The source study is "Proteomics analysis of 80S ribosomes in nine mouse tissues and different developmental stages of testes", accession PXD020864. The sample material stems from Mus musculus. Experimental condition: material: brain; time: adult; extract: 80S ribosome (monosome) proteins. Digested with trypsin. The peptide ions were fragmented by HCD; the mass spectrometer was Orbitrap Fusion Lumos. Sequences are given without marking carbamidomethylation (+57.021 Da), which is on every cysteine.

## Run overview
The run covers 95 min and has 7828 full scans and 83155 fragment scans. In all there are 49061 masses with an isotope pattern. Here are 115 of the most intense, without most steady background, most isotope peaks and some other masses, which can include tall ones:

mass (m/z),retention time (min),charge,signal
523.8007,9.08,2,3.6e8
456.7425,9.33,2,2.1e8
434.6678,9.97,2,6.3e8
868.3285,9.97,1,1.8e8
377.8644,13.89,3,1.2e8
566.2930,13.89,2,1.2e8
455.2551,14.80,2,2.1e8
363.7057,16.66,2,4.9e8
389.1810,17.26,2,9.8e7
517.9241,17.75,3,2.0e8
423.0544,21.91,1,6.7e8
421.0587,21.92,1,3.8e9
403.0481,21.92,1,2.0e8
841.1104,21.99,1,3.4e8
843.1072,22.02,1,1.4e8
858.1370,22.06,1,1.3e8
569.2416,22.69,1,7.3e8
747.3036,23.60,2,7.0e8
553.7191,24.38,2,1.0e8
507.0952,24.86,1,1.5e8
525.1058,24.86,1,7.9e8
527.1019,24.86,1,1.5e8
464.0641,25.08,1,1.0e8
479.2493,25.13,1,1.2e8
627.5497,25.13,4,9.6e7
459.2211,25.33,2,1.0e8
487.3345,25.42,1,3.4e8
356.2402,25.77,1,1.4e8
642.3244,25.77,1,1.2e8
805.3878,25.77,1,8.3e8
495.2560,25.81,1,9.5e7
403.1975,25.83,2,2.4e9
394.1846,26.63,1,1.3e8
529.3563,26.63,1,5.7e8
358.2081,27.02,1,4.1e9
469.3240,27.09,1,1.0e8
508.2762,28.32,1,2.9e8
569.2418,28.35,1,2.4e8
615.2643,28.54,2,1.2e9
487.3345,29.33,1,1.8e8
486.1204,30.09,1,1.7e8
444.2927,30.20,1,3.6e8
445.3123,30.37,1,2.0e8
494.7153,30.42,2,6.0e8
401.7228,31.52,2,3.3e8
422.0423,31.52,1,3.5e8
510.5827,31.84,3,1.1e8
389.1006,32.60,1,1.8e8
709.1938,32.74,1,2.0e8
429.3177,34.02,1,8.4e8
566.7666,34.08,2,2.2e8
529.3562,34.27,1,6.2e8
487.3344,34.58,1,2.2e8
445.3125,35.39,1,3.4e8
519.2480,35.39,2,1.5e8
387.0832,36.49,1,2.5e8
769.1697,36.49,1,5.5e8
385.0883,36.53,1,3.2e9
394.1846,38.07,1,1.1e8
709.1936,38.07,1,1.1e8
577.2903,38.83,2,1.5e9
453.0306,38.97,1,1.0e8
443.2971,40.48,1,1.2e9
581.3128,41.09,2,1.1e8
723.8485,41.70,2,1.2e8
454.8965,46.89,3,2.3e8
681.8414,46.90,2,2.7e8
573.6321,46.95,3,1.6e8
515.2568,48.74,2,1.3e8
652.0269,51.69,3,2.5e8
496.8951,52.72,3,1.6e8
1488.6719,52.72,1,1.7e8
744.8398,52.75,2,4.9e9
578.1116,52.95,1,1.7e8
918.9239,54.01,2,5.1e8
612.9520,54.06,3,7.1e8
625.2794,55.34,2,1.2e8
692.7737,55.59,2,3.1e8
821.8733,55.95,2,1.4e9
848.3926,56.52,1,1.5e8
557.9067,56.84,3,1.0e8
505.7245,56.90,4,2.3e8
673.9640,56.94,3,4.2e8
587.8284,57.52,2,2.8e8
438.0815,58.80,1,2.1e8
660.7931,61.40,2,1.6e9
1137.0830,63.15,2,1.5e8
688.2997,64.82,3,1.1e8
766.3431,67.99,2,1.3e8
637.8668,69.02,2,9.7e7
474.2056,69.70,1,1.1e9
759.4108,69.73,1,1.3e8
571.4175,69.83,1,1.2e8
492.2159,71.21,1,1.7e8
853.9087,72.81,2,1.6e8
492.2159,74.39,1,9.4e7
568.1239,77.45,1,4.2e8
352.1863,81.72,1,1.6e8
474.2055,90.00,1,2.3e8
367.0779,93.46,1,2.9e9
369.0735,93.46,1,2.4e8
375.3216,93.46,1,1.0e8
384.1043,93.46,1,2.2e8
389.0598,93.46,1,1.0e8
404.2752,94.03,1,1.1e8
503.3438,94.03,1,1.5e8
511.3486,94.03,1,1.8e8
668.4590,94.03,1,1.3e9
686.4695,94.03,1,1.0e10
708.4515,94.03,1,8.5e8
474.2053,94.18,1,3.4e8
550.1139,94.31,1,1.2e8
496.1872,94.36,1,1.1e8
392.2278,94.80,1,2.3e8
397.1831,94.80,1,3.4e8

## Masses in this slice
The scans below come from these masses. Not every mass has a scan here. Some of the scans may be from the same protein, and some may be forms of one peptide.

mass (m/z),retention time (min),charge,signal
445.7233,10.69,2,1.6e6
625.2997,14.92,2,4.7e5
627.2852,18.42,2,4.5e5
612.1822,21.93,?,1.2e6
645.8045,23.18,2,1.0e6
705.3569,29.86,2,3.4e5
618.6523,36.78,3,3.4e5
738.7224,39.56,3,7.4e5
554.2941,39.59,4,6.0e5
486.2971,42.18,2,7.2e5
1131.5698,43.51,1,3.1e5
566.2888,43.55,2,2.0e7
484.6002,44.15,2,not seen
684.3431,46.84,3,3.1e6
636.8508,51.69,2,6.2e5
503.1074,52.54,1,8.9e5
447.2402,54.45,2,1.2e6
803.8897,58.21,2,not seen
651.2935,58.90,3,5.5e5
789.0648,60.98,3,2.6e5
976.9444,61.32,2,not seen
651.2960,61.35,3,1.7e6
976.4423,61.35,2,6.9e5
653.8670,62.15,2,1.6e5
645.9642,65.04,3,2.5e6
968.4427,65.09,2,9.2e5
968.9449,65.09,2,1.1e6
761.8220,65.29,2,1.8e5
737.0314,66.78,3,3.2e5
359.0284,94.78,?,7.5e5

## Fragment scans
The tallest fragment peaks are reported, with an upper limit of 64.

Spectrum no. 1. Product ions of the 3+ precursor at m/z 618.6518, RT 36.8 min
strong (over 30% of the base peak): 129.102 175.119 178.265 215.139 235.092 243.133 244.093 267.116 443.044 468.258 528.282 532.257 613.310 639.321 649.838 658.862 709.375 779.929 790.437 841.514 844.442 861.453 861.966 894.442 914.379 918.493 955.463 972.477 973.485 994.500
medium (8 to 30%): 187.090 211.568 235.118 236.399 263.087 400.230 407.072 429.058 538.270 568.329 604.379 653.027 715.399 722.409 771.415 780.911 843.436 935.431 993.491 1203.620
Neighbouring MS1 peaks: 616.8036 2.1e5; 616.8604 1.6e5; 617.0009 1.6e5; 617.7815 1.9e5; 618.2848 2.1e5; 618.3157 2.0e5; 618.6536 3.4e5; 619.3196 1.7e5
Peak identities: 175.119 is y1 +R, 604.379 is y5, 790.437 is y7 +AD, 918.493 is y8 +Q, 528.282 is y9++ +H, 722.409 is y12++ +KIF, 779.929 is y13++ +D, 861.453 is y14++ +Y, 935.431 is b7, 532.257 is b8++ +Q, 649.838 is y11-NH3++, 771.415 is y13-NH3++, 267.116 is a2
ID: MYDKIFHQADTSLKR as its M+1 isotope (firm, 99%)
Protein: Long-chain-fatty-acid--CoA ligase 6 (Acsl6, Q91WC3)

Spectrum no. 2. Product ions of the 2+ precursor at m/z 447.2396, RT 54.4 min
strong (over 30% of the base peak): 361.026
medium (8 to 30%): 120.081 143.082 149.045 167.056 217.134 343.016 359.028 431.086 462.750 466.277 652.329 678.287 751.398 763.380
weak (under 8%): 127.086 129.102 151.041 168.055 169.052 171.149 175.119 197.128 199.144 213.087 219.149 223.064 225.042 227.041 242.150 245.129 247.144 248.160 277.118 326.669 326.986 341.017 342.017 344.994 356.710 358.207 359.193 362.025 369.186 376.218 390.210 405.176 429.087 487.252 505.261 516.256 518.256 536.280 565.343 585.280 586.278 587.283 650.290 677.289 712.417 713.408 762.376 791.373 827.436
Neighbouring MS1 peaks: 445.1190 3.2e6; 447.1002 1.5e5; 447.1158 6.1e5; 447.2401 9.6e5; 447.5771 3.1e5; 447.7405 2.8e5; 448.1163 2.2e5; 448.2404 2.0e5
Peak identities: 248.160 is y2 +TK, 376.218 is y3 +Q, 505.261 is y4 +E, 652.329 is y5 +F, 326.669 is y5++, 751.398 is y6 +V, 143.082 is b1 +(+43.01)-V, 242.150 is b2 +V, 518.256 is b4 +FE, 129.102 is y1-H2O, 358.207 is y3-H2O, 359.193 is y3-NH3, 487.252 is y4-H2O, 405.176 is internal FEQ, 120.081 is F immonium
ID: (+43.01)-VVFEQTK (good, 90%)
Protein: Triosephosphate isomerase (Tpi1, P17751)

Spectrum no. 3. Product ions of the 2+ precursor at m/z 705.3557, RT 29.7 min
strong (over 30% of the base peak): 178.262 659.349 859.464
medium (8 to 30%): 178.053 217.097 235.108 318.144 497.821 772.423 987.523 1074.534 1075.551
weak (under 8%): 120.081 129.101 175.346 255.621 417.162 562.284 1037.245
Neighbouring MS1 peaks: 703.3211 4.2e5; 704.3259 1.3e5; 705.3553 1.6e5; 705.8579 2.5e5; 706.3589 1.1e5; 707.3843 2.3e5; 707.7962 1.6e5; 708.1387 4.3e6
Peak identities: 562.284 is y5, 659.349 is y6 +P, 772.423 is y7 +L, 859.464 is y8 +S, 987.523 is y9 +Q, 1074.534 is y10 +S, 235.108 is b2 +FS, 217.097 is b2-H2O, 318.144 is b3-H2O, 120.081 is F immonium
ID: FSTSQSLPASQTR (firm, 99%)
Protein: Murinoglobulin-1 (Mug1, P28665)

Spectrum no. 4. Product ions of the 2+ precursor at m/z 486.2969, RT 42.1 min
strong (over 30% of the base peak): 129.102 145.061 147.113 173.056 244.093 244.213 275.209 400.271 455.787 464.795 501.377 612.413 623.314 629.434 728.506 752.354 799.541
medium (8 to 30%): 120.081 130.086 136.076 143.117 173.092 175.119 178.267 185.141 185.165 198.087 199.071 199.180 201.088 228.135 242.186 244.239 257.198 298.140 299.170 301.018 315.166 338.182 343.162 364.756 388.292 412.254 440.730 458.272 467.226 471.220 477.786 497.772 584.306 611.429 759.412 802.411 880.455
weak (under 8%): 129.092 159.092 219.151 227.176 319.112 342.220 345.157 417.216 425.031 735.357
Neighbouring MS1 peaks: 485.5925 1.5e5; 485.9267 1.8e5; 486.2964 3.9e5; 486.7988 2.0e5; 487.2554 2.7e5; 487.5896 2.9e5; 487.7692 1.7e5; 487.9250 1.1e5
Peak identities: 147.113 is y1 +K, 275.209 is y2 +K, 388.292 is y3 +L, 501.377 is y4 +L, 629.434 is y5 +Q, 728.506 is y6 +V, 364.756 is y6++, 799.541 is y7 +A, 400.271 is y7++, 173.056 is b1 +(+43.01)-E, 244.093 is b2 +A, 343.162 is b3 +V, 471.220 is b4 +Q, 584.306 is b5 +L, 129.102 is y1-H2O, 130.086 is y1-NH3, 257.198 is y2-H2O, 612.413 is y5-NH3, 145.061 is a1, 315.166 is a3, 477.786 is precursor-NH3++, 199.180 is internal LL-CO, 227.176 is internal LL, 228.135 is internal VQ, 242.186 is internal LK, 299.170 is internal AVQ, 412.254 is internal AVQL
ID: (+43.01)-EAVQLLKK (good, 90%)
Protein: Large ribosomal subunit protein uL4 (Rpl4, Q9D8E6)

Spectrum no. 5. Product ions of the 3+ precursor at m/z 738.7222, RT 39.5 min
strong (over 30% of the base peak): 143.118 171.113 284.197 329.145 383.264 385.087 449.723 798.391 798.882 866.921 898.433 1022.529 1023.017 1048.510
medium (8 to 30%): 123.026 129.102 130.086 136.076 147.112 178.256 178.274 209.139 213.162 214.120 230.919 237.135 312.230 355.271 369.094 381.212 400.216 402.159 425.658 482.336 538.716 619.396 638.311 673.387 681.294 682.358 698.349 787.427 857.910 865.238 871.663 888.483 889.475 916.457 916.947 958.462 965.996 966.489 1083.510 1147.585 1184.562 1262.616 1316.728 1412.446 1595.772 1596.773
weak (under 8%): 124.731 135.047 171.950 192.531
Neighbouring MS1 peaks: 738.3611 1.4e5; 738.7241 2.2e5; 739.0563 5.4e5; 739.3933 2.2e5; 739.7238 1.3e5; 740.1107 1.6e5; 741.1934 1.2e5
Peak identities: 147.112 is y1 +K, 381.212 is y3 +YA, 638.311 is y5 +EQ, 898.433 is y7 +PY, 449.723 is y7++, 1083.510 is y9 +GQ, 1184.562 is y10 +T, 1595.772 is y14, 798.391 is y14++, 866.921 is y15++ +H, 916.457 is y16++ +V, 965.996 is y17++ +V, 1022.529 is y18++ +L, 171.113 is b2 +AV, 284.197 is b3 +L, 383.264 is b4 +V, 482.336 is b5 +V, 619.396 is b6 +H, 1316.728 is b13, 129.102 is y1-H2O, 130.086 is y1-NH3, 857.910 is y15-H2O++, 143.118 is a2, 355.271 is a4, 209.139 is internal VH-CO, 213.162 is internal VL, 237.135 is internal VH, 312.230 is internal VLV, 136.076 is Y immonium, 966.489 is y17++ isotope, 1596.773 is y14 isotope
ID: AVLVVHPDKATGQPYEQYAK (firm, 99%)
Protein: Auxilin (Dnajc6, Q80TZ3) (or a close relative)

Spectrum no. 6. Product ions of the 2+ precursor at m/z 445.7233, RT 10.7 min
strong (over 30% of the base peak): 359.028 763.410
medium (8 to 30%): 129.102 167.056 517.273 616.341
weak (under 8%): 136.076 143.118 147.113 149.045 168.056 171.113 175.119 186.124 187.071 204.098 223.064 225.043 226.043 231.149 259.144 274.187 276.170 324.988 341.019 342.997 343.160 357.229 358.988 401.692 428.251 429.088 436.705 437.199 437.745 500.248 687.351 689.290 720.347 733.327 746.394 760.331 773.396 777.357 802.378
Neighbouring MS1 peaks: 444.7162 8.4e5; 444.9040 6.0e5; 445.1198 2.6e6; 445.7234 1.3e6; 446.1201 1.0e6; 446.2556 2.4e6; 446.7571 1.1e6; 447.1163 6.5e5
Peak identities: 204.098 is y2 +NA, 777.357 is y7, 171.113 is b2 +IG, 428.251 is b4 +KE, 687.351 is b6 +MQ, 187.071 is y2-NH3, 760.331 is y7-NH3, 143.118 is a2
ID: IGKEMQNA (good, 90%)
Protein: F-actin-capping protein subunit alpha-2 (Capza2, P47754) (or a close relative)

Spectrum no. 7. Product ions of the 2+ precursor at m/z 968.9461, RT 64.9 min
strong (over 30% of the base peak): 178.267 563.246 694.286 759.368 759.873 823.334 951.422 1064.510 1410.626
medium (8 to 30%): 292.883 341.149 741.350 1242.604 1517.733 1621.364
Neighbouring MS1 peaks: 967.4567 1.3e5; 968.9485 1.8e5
Peak identities: 563.246 is y4, 694.286 is y5 +M, 823.334 is y6 +E, 951.422 is y7 +K, 1064.510 is y8 +I, 1517.733 is y12, 759.368 is y12++, 1242.604 is b11, 341.149 is internal PEN, 759.873 is y12++ isotope
ID: MATDPENIIKEMPMCR as its M+1 isotope (good, 90%)
Protein: Synaptophysin (Syp, Q62277)

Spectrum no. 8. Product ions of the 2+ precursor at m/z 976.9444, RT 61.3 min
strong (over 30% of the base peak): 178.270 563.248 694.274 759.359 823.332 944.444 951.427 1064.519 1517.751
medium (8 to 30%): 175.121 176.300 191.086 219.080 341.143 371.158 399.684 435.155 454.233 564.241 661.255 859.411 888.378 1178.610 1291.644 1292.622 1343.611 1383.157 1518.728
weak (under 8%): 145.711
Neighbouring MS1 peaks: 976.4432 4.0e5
Peak identities: 175.121 is y1 +R, 563.248 is y4 +PMC, 694.274 is y5 +M, 823.332 is y6 +E, 951.427 is y7 +K, 1064.519 is y8 +I, 1291.644 is y10 +NI, 1517.751 is y12 +PE, 759.359 is y12++, 219.080 is b2 +M(+15.99)A, 435.155 is b4 +TD, 661.255 is b6 +PE, 888.378 is b8 +NI, 371.158 is b4-CH4SO, 191.086 is a2, 944.444 is precursor-CH4SO++, 454.233 is internal PENI
ID: M(+15.99)ATDPENIIKEMPMCR as its M+1 isotope (firm, 99%)
Protein: Synaptophysin (Syp, Q62277)

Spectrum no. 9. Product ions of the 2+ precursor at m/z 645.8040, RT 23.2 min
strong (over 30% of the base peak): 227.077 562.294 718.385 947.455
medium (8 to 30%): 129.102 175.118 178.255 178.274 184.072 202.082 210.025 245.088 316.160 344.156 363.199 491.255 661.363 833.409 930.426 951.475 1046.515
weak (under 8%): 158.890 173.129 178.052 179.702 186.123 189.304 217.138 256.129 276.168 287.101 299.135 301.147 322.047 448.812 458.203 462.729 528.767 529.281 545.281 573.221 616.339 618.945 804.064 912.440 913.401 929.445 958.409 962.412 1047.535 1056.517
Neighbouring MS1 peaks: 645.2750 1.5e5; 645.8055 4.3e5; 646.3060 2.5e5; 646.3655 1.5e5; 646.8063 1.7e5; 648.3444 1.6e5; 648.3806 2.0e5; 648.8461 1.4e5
Peak identities: 175.118 is y1 +R, 276.168 is y2 +T, 363.199 is y3 +S, 491.255 is y4 +Q, 562.294 is y5 +A, 661.363 is y6 +V, 718.385 is y7 +G, 833.409 is y8 +D, 947.455 is y9 +N, 1046.515 is y10 +V, 245.088 is b2 +(+43.01)-SN, 344.156 is b3 +V, 458.203 is b4 +N, 573.221 is b5 +D, 929.445 is y9-H2O, 930.426 is y9-NH3, 227.077 is b2-H2O, 316.160 is a3, 287.101 is internal NDG
ID: (+43.01)-SNVNDGVAQSTR (good, 90%)
Protein: Triosephosphate isomerase (Tpi1, P17751)

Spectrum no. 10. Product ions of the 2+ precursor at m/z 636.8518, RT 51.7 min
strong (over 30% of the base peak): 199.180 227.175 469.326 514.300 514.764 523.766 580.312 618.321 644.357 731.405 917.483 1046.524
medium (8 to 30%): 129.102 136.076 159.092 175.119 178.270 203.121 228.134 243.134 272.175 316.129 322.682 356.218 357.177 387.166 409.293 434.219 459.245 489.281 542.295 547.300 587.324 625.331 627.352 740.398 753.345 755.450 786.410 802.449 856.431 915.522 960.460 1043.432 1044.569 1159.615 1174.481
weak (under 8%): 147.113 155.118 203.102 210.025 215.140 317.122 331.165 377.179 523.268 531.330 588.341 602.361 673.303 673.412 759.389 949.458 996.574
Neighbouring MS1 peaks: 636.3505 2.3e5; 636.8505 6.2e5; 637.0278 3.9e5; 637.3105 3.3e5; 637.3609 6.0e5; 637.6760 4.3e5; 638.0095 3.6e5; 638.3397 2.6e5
Peak identities: 175.119 is y1 +R, 489.281 is y4 +GKE, 618.321 is y5 +E, 731.405 is y6 +I, 917.483 is y7 +W, 459.245 is y7++, 1046.524 is y8 +E, 523.766 is y8++, 1159.615 is y9 +L, 580.312 is y9++, 227.175 is b2 +IL, 356.218 is b3 +E, 542.295 is b4 +W, 514.764 is y8-H2O++, 199.180 is a2, 514.300 is a4, 215.140 is internal LE-CO, 243.134 is internal LE, 316.129 is internal EW, 159.092 is W immonium
ID: ILEWIEGKER (firm, 99%)
Protein: Auxilin (Dnajc6, Q80TZ3)
Likely interfering peptide: NKSEVDLYNSDPLVCR [z=3] - 434.219 is y3, 547.300 is y4, 644.357 is y5, 949.458 is b8, 960.460 is y8

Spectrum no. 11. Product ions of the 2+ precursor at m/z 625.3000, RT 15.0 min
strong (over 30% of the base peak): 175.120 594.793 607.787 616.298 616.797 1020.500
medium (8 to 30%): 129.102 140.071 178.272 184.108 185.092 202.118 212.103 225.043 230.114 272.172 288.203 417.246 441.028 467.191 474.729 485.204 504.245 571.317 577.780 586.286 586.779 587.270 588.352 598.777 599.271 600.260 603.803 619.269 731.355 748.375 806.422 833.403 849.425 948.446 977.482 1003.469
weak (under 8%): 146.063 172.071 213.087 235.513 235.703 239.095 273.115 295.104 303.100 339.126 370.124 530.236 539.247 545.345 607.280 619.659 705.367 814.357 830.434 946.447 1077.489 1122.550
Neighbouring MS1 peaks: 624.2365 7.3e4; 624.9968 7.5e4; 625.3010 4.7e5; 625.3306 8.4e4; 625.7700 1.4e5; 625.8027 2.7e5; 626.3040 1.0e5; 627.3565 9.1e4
Peak identities: 175.120 is y1 +R, 288.203 is y2 +L, 417.246 is y3 +E, 588.352 is y4 +K(+43.01), 748.375 is y5 +C, 849.425 is y6 +T, 1020.500 is y8 +GN, 230.114 is b2 +QT, 571.317 is y4-NH3, 731.355 is y5-NH3, 946.447 is y7-NH3, 1003.469 is y8-NH3, 212.103 is b2-H2O, 213.087 is b2-NH3, 485.204 is b5-NH3, 202.118 is a2, 616.298 is precursor-H2O++, 616.797 is precursor-H2O++ isotope
ID: QTGNTCK(+43.01)ELR (good, 90%)
Protein: Synaptophysin (Syp, Q62277)

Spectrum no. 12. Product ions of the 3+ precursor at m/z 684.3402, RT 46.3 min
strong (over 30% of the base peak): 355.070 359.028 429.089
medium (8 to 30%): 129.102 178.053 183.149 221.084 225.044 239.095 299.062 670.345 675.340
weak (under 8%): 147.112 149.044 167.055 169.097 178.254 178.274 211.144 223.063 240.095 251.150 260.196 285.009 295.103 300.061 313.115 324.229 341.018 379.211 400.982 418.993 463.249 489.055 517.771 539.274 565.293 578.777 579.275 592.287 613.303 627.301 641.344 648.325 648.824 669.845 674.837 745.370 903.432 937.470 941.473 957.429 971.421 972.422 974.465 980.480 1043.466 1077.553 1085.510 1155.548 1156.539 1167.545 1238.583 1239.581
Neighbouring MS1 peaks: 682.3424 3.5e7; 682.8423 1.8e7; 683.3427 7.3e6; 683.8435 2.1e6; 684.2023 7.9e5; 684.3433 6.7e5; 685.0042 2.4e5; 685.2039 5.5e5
Peak identities: 147.112 is y1 +K, 463.249 is y5, 980.480 is y9, 1077.553 is y10 +P, 539.274 is y10++, 251.150 is b2 +LH, 379.211 is b3 +Q, 641.344 is b5 +VY, 903.432 is b7 +FD, 974.465 is b8 +A, 129.102 is y1-H2O, 957.429 is b8-NH3
ID: LHQVYFDAPSCVK(+43.01)GGTTK (speculative, 35%) / none of these (fair, 65%)
Protein: Synaptophysin (Syp, Q62277), if the peptide is right

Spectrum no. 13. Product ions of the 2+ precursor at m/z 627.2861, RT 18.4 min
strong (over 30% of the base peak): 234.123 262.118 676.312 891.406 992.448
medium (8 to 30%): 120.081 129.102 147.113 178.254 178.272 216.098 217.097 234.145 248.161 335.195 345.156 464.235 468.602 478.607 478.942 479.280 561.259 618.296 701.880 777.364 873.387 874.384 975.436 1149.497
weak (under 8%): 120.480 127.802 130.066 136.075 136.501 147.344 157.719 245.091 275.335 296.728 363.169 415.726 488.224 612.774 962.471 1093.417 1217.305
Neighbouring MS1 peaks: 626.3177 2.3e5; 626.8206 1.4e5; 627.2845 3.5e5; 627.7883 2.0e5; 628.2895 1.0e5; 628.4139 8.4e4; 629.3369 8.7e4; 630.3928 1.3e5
Peak identities: 147.113 is y1 +K, 248.161 is y2 +T, 335.195 is y3 +S, 464.235 is y4 +E, 676.312 is y6 +PD, 777.364 is y7 +T, 891.406 is y8 +N, 992.448 is y9 +T, 262.118 is b2 +NF, 363.169 is b3 +T, 129.102 is y1-H2O, 561.259 is y5-H2O, 873.387 is y8-H2O, 874.384 is y8-NH3, 975.436 is y9-NH3, 488.224 is y9-NH3++, 245.091 is b2-NH3, 345.156 is b3-H2O, 234.123 is a2, 216.098 is internal TN, 120.081 is F immonium
ID: NFTNTPDESTK (firm, 99%)
Protein: Protein IMPACT (Impact, O55091)

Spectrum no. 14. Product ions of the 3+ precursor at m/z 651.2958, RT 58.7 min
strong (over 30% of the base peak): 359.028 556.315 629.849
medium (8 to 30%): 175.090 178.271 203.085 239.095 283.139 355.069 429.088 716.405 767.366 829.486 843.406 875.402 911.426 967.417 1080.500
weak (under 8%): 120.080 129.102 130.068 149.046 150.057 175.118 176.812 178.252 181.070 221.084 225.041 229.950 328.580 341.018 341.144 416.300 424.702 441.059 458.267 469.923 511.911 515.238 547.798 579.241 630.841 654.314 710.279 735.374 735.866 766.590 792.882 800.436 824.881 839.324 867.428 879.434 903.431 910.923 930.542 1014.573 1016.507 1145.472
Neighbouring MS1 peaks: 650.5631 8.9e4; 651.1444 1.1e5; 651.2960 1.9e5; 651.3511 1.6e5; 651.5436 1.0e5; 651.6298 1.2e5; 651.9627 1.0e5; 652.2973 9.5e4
Peak identities: 175.118 is y1 +R, 579.241 is y4 +PM(+15.99)C, 710.279 is y5 +M, 839.324 is y6 +E, 967.417 is y7 +K, 1080.500 is y8 +I, 654.314 is y10++ +NI, 767.366 is y12++ +PE, 824.881 is y13++ +D, 875.402 is y14++ +T, 910.923 is y15++ +A, 203.085 is b2 +MA, 515.238 is y4-CH4SO, 1016.507 is y8-CH4SO, 792.882 is y13-CH4SO++, 843.406 is y14-CH4SO++, 175.090 is a2, 341.144 is internal PEN, 911.426 is y15++ isotope
ID: MATDPENIIKEMPM(+15.99)CR (good, 95%)
Protein: Synaptophysin (Syp, Q62277)

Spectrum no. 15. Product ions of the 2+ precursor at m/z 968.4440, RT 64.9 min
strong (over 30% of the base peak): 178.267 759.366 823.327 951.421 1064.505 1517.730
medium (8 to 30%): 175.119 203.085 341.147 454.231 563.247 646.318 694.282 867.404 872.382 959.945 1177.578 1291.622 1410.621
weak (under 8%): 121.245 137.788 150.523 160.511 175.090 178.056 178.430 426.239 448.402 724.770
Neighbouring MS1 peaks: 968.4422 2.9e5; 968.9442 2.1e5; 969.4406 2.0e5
Relative to scan 14, the neutral mass is about 15.99 Da lighter. Shared peaks include scan 14's b2 and y1. Shifted by that mass: scan 14's y4 to 563.247, y5 to 694.282, y6 to 823.327, y7 to 951.421, y8 to 1064.505.
Peak identities: 175.119 is y1 +R, 563.247 is y4 +PMC, 694.282 is y5 +M, 823.327 is y6 +E, 951.421 is y7 +K, 1064.505 is y8 +I, 1177.578 is y9 +I, 1291.622 is y10 +N, 646.318 is y10++, 1517.730 is y12 +PE, 759.366 is y12++, 867.404 is y14++ +TD, 203.085 is b2 +MA, 872.382 is b8, 175.090 is a2, 341.147 is internal PEN, 454.231 is internal PENI
ID: MATDPENIIKEMPMCR (firm, 99%)
Protein: Synaptophysin (Syp, Q62277)

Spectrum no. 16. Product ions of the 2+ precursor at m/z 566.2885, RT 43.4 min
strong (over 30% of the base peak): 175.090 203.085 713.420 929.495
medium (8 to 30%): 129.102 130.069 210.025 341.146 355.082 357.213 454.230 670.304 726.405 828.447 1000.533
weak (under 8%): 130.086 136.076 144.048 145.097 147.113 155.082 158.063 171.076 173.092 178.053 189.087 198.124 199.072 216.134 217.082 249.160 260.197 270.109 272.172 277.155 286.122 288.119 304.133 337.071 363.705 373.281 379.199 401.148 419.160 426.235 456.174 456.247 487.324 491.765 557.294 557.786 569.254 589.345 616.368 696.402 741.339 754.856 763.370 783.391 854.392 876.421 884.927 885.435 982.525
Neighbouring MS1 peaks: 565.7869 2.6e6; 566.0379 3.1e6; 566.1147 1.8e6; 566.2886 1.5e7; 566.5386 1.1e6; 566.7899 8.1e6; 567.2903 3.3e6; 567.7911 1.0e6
Relative to scan 15, the neutral mass is about 804.31 Da lighter. Shared peaks include that scan's b2. Moved by the same mass, divided by the ion's charge: scan 15's y7 to 147.113 (y1 here), y8 to 260.197 (y2 here), y12 to 713.420 (y6 here), y12++ to 357.213 (y6++ here).
Peak identities: 147.113 is y1 +K, 260.197 is y2 +I, 373.281 is y3 +I, 487.324 is y4 +N, 616.368 is y5 +E, 713.420 is y6 +P, 357.213 is y6++, 828.447 is y7 +D, 929.495 is y8 +T, 1000.533 is y9 +A, 203.085 is b2 +MA, 304.133 is b3 +T, 419.160 is b4 +D, 129.102 is y1-H2O, 130.086 is y1-NH3, 456.247 is y8-H2O++, 982.525 is y9-H2O, 491.765 is y9-H2O++, 286.122 is b3-H2O, 401.148 is b4-H2O, 175.090 is a2, 145.097 is internal AT-CO, 155.082 is internal AT-H2O, 173.092 is internal AT, 189.087 is internal TD-CO, 199.072 is internal TD-H2O, 217.082 is internal TD, 270.109 is internal ATD-H2O, 288.119 is internal ATD, 341.146 is internal PEN, 454.230 is internal PENI, 456.174 is internal DPEN
ID: MATDPENIIK (firm, 99%)
Protein: Synaptophysin (Syp, Q62277)

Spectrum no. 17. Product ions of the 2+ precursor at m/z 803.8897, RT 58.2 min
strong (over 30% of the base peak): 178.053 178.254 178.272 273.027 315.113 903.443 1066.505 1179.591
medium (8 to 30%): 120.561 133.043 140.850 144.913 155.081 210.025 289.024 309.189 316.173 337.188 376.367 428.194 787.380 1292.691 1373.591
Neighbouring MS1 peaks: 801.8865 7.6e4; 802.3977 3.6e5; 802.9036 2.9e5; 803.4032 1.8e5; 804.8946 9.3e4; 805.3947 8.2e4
Peak identities: 903.443 is y8, 1066.505 is y9 +Y, 1179.591 is y10 +I, 155.081 is b2 +GP, 315.113 is b3 +C, 428.194 is b4 +I, 133.043 is C(cam) immonium
ID: GPCIIYNEDN(+0.98)GIIK (fair, 70%) / GPCIIYN(+0.98)EDNGIIK (speculative, 15%)
Too few site-determining ions to place the modification firmly.
Protein: Large ribosomal subunit protein uL4 (Rpl4, Q9D8E6)

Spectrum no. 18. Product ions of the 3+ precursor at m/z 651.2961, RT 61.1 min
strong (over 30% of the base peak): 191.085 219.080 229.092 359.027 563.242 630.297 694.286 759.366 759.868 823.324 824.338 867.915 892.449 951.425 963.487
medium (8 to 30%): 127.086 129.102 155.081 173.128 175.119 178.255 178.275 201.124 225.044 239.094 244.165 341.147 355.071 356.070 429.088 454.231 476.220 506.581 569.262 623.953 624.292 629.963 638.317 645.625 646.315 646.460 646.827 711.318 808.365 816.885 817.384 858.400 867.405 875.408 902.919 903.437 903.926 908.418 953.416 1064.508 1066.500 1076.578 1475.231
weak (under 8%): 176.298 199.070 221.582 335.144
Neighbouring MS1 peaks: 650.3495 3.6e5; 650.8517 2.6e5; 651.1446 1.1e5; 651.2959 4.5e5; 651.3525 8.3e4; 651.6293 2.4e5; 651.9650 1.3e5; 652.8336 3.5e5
Compared with scan 15, this peptide measures about 15.99 Da heavier. Shared peaks include scan 15's y4, y5, y6, y7, y8, y10++, y12++ and y14++. Moved by the same mass: that scan's b2 to 219.080.
Peak identities: 175.119 is y1 +R, 335.144 is y2 +C, 563.242 is y4 +PM, 694.286 is y5 +M, 823.324 is y6 +E, 951.425 is y7 +K, 476.220 is y7++, 1064.508 is y8 +I, 646.315 is y10++ +NI, 759.366 is y12++ +PE, 816.885 is y13++ +D, 867.405 is y14++ +T, 902.919 is y15++ +A, 219.080 is b2 +M(+15.99)A, 808.365 is y13-NH3++, 858.400 is y14-H2O++, 155.081 is b2-CH4SO, 191.085 is a2, 629.963 is precursor-CH4SO+++, 645.625 is precursor-NH3+++, 341.147 is internal PEN, 454.231 is internal PENI, 630.297 is precursor-CH4SO+++ isotope, 759.868 is y12++ isotope, 817.384 is y13++ isotope
ID: M(+15.99)ATDPENIIKEMPMCR (firm, 99%)
Protein: Synaptophysin (Syp, Q62277)

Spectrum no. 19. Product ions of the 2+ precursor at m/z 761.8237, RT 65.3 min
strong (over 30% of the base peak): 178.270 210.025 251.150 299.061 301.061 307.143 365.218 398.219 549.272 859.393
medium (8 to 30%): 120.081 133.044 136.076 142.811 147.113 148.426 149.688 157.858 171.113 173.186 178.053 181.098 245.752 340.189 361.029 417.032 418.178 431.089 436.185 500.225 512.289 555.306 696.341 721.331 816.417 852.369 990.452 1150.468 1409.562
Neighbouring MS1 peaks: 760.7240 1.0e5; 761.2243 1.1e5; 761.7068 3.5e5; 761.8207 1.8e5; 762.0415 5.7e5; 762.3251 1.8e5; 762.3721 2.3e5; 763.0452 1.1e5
Peak identities: 147.113 is y1 +K, 307.143 is y2 +C, 436.185 is y3 +E, 549.272 is y4 +L, 696.341 is y5 +F, 859.393 is y6 +Y, 990.452 is y7 +M, 1150.468 is y8 +C, 1409.562 is y11 +GSD, 171.113 is b2 +LG, 418.178 is y3-H2O, 120.081 is F immonium, 133.044 is C(cam) immonium, 136.076 is Y immonium
ID: LGSDCMYFLECK (firm, 99%)
Protein: E3 ubiquitin-protein ligase RNF14 (Rnf14, Q9JI90)

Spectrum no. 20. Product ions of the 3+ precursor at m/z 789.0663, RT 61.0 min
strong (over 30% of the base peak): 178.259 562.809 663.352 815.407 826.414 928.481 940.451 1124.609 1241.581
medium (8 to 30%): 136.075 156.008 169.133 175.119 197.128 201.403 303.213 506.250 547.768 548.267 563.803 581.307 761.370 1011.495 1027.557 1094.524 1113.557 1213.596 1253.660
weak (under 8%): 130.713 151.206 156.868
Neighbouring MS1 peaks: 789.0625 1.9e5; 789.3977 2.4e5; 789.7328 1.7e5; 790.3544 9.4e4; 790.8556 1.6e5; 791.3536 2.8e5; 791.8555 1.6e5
Peak identities: 175.119 is y1 +R, 303.213 is y2 +K, 581.307 is y4 +YD, 815.407 is y6 +SF, 928.481 is y7 +I, 1027.557 is y8 +V, 1124.609 is y9 +P, 562.809 is y9++, 1253.660 is y10 +E, 663.352 is b5, 826.414 is b6 +Y, 940.451 is b7 +N, 1011.495 is b8 +A, 506.250 is b8++, 1241.581 is b10 +TE, 1094.524 is b9-H2O, 547.768 is b9-H2O++, 548.267 is b9-NH3++, 169.133 is internal PV-CO, 197.128 is internal PV, 136.075 is Y immonium
ID: RLETYYNATEPVISFYDKR (firm, 99%)
Protein: Adenylate kinase isoenzyme 1 (Ak1, Q9R0Y5)

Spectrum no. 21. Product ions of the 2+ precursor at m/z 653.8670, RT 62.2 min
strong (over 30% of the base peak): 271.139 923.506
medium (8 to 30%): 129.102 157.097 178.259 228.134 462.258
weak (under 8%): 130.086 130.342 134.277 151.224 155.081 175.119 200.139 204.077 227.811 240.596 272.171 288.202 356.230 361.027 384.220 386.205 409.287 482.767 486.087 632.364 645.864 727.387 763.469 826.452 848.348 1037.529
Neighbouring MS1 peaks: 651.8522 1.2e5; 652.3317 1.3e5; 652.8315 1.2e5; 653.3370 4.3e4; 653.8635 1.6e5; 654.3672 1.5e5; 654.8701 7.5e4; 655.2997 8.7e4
Peak identities: 175.119 is y1 +R, 272.171 is y2 +P, 727.387 is y6, 826.452 is y7 +V, 923.506 is y8 +P, 462.258 is y8++, 157.097 is b1 +(+43.01)-L, 271.139 is b2 +N, 384.220 is b3 +I, 129.102 is a1, 356.230 is a3, 200.139 is internal NI-CO, 228.134 is internal NI
ID: (+43.01)-LNIPVNQVNPR (good, 85%) / none of these (speculative, 15%)
Protein: Sodium/potassium-transporting ATPase subunit alpha-1 (Atp1a1, Q8VDN2)

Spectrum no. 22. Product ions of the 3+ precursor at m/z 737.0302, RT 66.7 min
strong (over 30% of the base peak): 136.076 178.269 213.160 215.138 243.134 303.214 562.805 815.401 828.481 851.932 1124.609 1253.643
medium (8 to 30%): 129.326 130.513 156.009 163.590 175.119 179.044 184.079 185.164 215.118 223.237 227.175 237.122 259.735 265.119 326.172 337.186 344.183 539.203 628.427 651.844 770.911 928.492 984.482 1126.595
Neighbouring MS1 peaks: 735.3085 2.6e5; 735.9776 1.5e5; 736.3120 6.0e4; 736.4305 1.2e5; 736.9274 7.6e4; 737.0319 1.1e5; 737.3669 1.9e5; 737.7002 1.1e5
Against scan 20, this peptide measures about 156.11 Da lighter. Shared peaks include that scan's y1, y2, y6, y7, y9, y9++ and y10.
Peak identities: 175.119 is y1 +R, 303.214 is y2 +K, 815.401 is y6, 928.492 is y7 +I, 1124.609 is y9 +PV, 562.805 is y9++, 1253.643 is y10 +E, 851.932 is y14++, 243.134 is b2 +LE, 344.183 is b3 +T, 326.172 is b3-H2O, 215.138 is a2, 185.164 is internal VI-CO, 213.160 is internal VI, 237.122 is internal TY-CO, 265.119 is internal TY, 136.076 is Y immonium
ID: LETYYNATEPVISFYDKR (firm, 99%)
Protein: Adenylate kinase isoenzyme 1 (Ak1, Q9R0Y5)

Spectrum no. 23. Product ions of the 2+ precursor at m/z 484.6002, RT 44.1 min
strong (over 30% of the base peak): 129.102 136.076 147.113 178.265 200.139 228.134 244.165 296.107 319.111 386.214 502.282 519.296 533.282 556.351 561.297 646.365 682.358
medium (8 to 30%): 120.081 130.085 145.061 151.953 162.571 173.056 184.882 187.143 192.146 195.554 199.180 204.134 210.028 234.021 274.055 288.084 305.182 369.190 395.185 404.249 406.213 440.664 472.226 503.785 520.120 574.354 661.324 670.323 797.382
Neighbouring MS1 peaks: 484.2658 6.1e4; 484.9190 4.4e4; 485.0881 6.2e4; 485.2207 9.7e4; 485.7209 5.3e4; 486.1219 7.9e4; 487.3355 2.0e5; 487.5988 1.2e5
Peak identities: none
ID: unidentified

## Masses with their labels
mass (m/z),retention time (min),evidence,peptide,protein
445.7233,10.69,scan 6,IGKEMQNA,Capza2 (or a close relative)
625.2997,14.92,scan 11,QTGNTCK(+43.01)ELR,Syp
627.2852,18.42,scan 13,NFTNTPDESTK,Impact
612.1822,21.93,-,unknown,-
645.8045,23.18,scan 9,(+43.01)-SNVNDGVAQSTR,Tpi1
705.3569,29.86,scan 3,FSTSQSLPASQTR,Mug1
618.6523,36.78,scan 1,MYDKIFHQADTSLKR as its M+1 isotope,Acsl6
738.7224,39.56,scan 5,AVLVVHPDKATGQPYEQYAK,Dnajc6 (or a close relative)
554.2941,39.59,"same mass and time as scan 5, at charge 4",AVLVVHPDKATGQPYEQYAK,Dnajc6 (or a close relative)
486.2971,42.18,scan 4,(+43.01)-EAVQLLKK,Rpl4
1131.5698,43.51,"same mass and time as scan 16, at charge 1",MATDPENIIK,Syp
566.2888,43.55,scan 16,MATDPENIIK,Syp
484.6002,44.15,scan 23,unknown,-
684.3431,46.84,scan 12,LHQVYFDAPSCVK(+43.01)GGTTK (only a guess),"Syp, if the peptide is right"
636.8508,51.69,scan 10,ILEWIEGKER,Dnajc6
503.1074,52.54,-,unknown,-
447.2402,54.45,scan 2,(+43.01)-VVFEQTK,Tpi1
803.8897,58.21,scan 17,GPCIIYNEDN(+0.98)GIIK (site uncertain),Rpl4
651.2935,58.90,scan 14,MATDPENIIKEMPM(+15.99)CR,Syp
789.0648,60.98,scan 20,RLETYYNATEPVISFYDKR,Ak1
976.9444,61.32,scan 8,M(+15.99)ATDPENIIKEMPMCR as its M+1 isotope,Syp
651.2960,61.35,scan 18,M(+15.99)ATDPENIIKEMPMCR,Syp
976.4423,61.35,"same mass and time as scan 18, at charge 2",M(+15.99)ATDPENIIKEMPMCR,Syp
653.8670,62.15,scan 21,(+43.01)-LNIPVNQVNPR,Atp1a1
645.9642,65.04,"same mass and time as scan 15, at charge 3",MATDPENIIKEMPMCR,Syp
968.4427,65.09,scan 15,MATDPENIIKEMPMCR,Syp
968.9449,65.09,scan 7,MATDPENIIKEMPMCR as its M+1 isotope,Syp
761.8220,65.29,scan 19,LGSDCMYFLECK,Rnf14
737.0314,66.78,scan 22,LETYYNATEPVISFYDKR,Ak1
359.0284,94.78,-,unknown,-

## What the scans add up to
- Scans 2 and 9: 2 peptides of Triosephosphate isomerase (Tpi1, P17751). These scans cover residues 143-149 and 195-206 of its 249 residues.
- Scans 4 and 17: 2 peptides of Large ribosomal subunit protein uL4 (Rpl4, Q9D8E6). These scans cover residues 166-173 and 206-219 of its 419 residues.
- Scans 5 and 10: 2 peptides of Auxilin (Dnajc6, Q80TZ3). These scans cover residues 847-856 and 897-916 of its 938 residues. 1 of the peptides could also come from a close relative.
- Scans 7, 8, 11, 14, 15, 16 and 18: 3 peptides of Synaptophysin (Syp, Q62277). These scans cover residues 170-195 of its 314 residues. Scan 12 may belong here too.
- Scans 20 and 22: 2 peptides of Adenylate kinase isoenzyme 1 (Ak1, Q9R0Y5). These scans cover residues 149-167 of its 194 residues.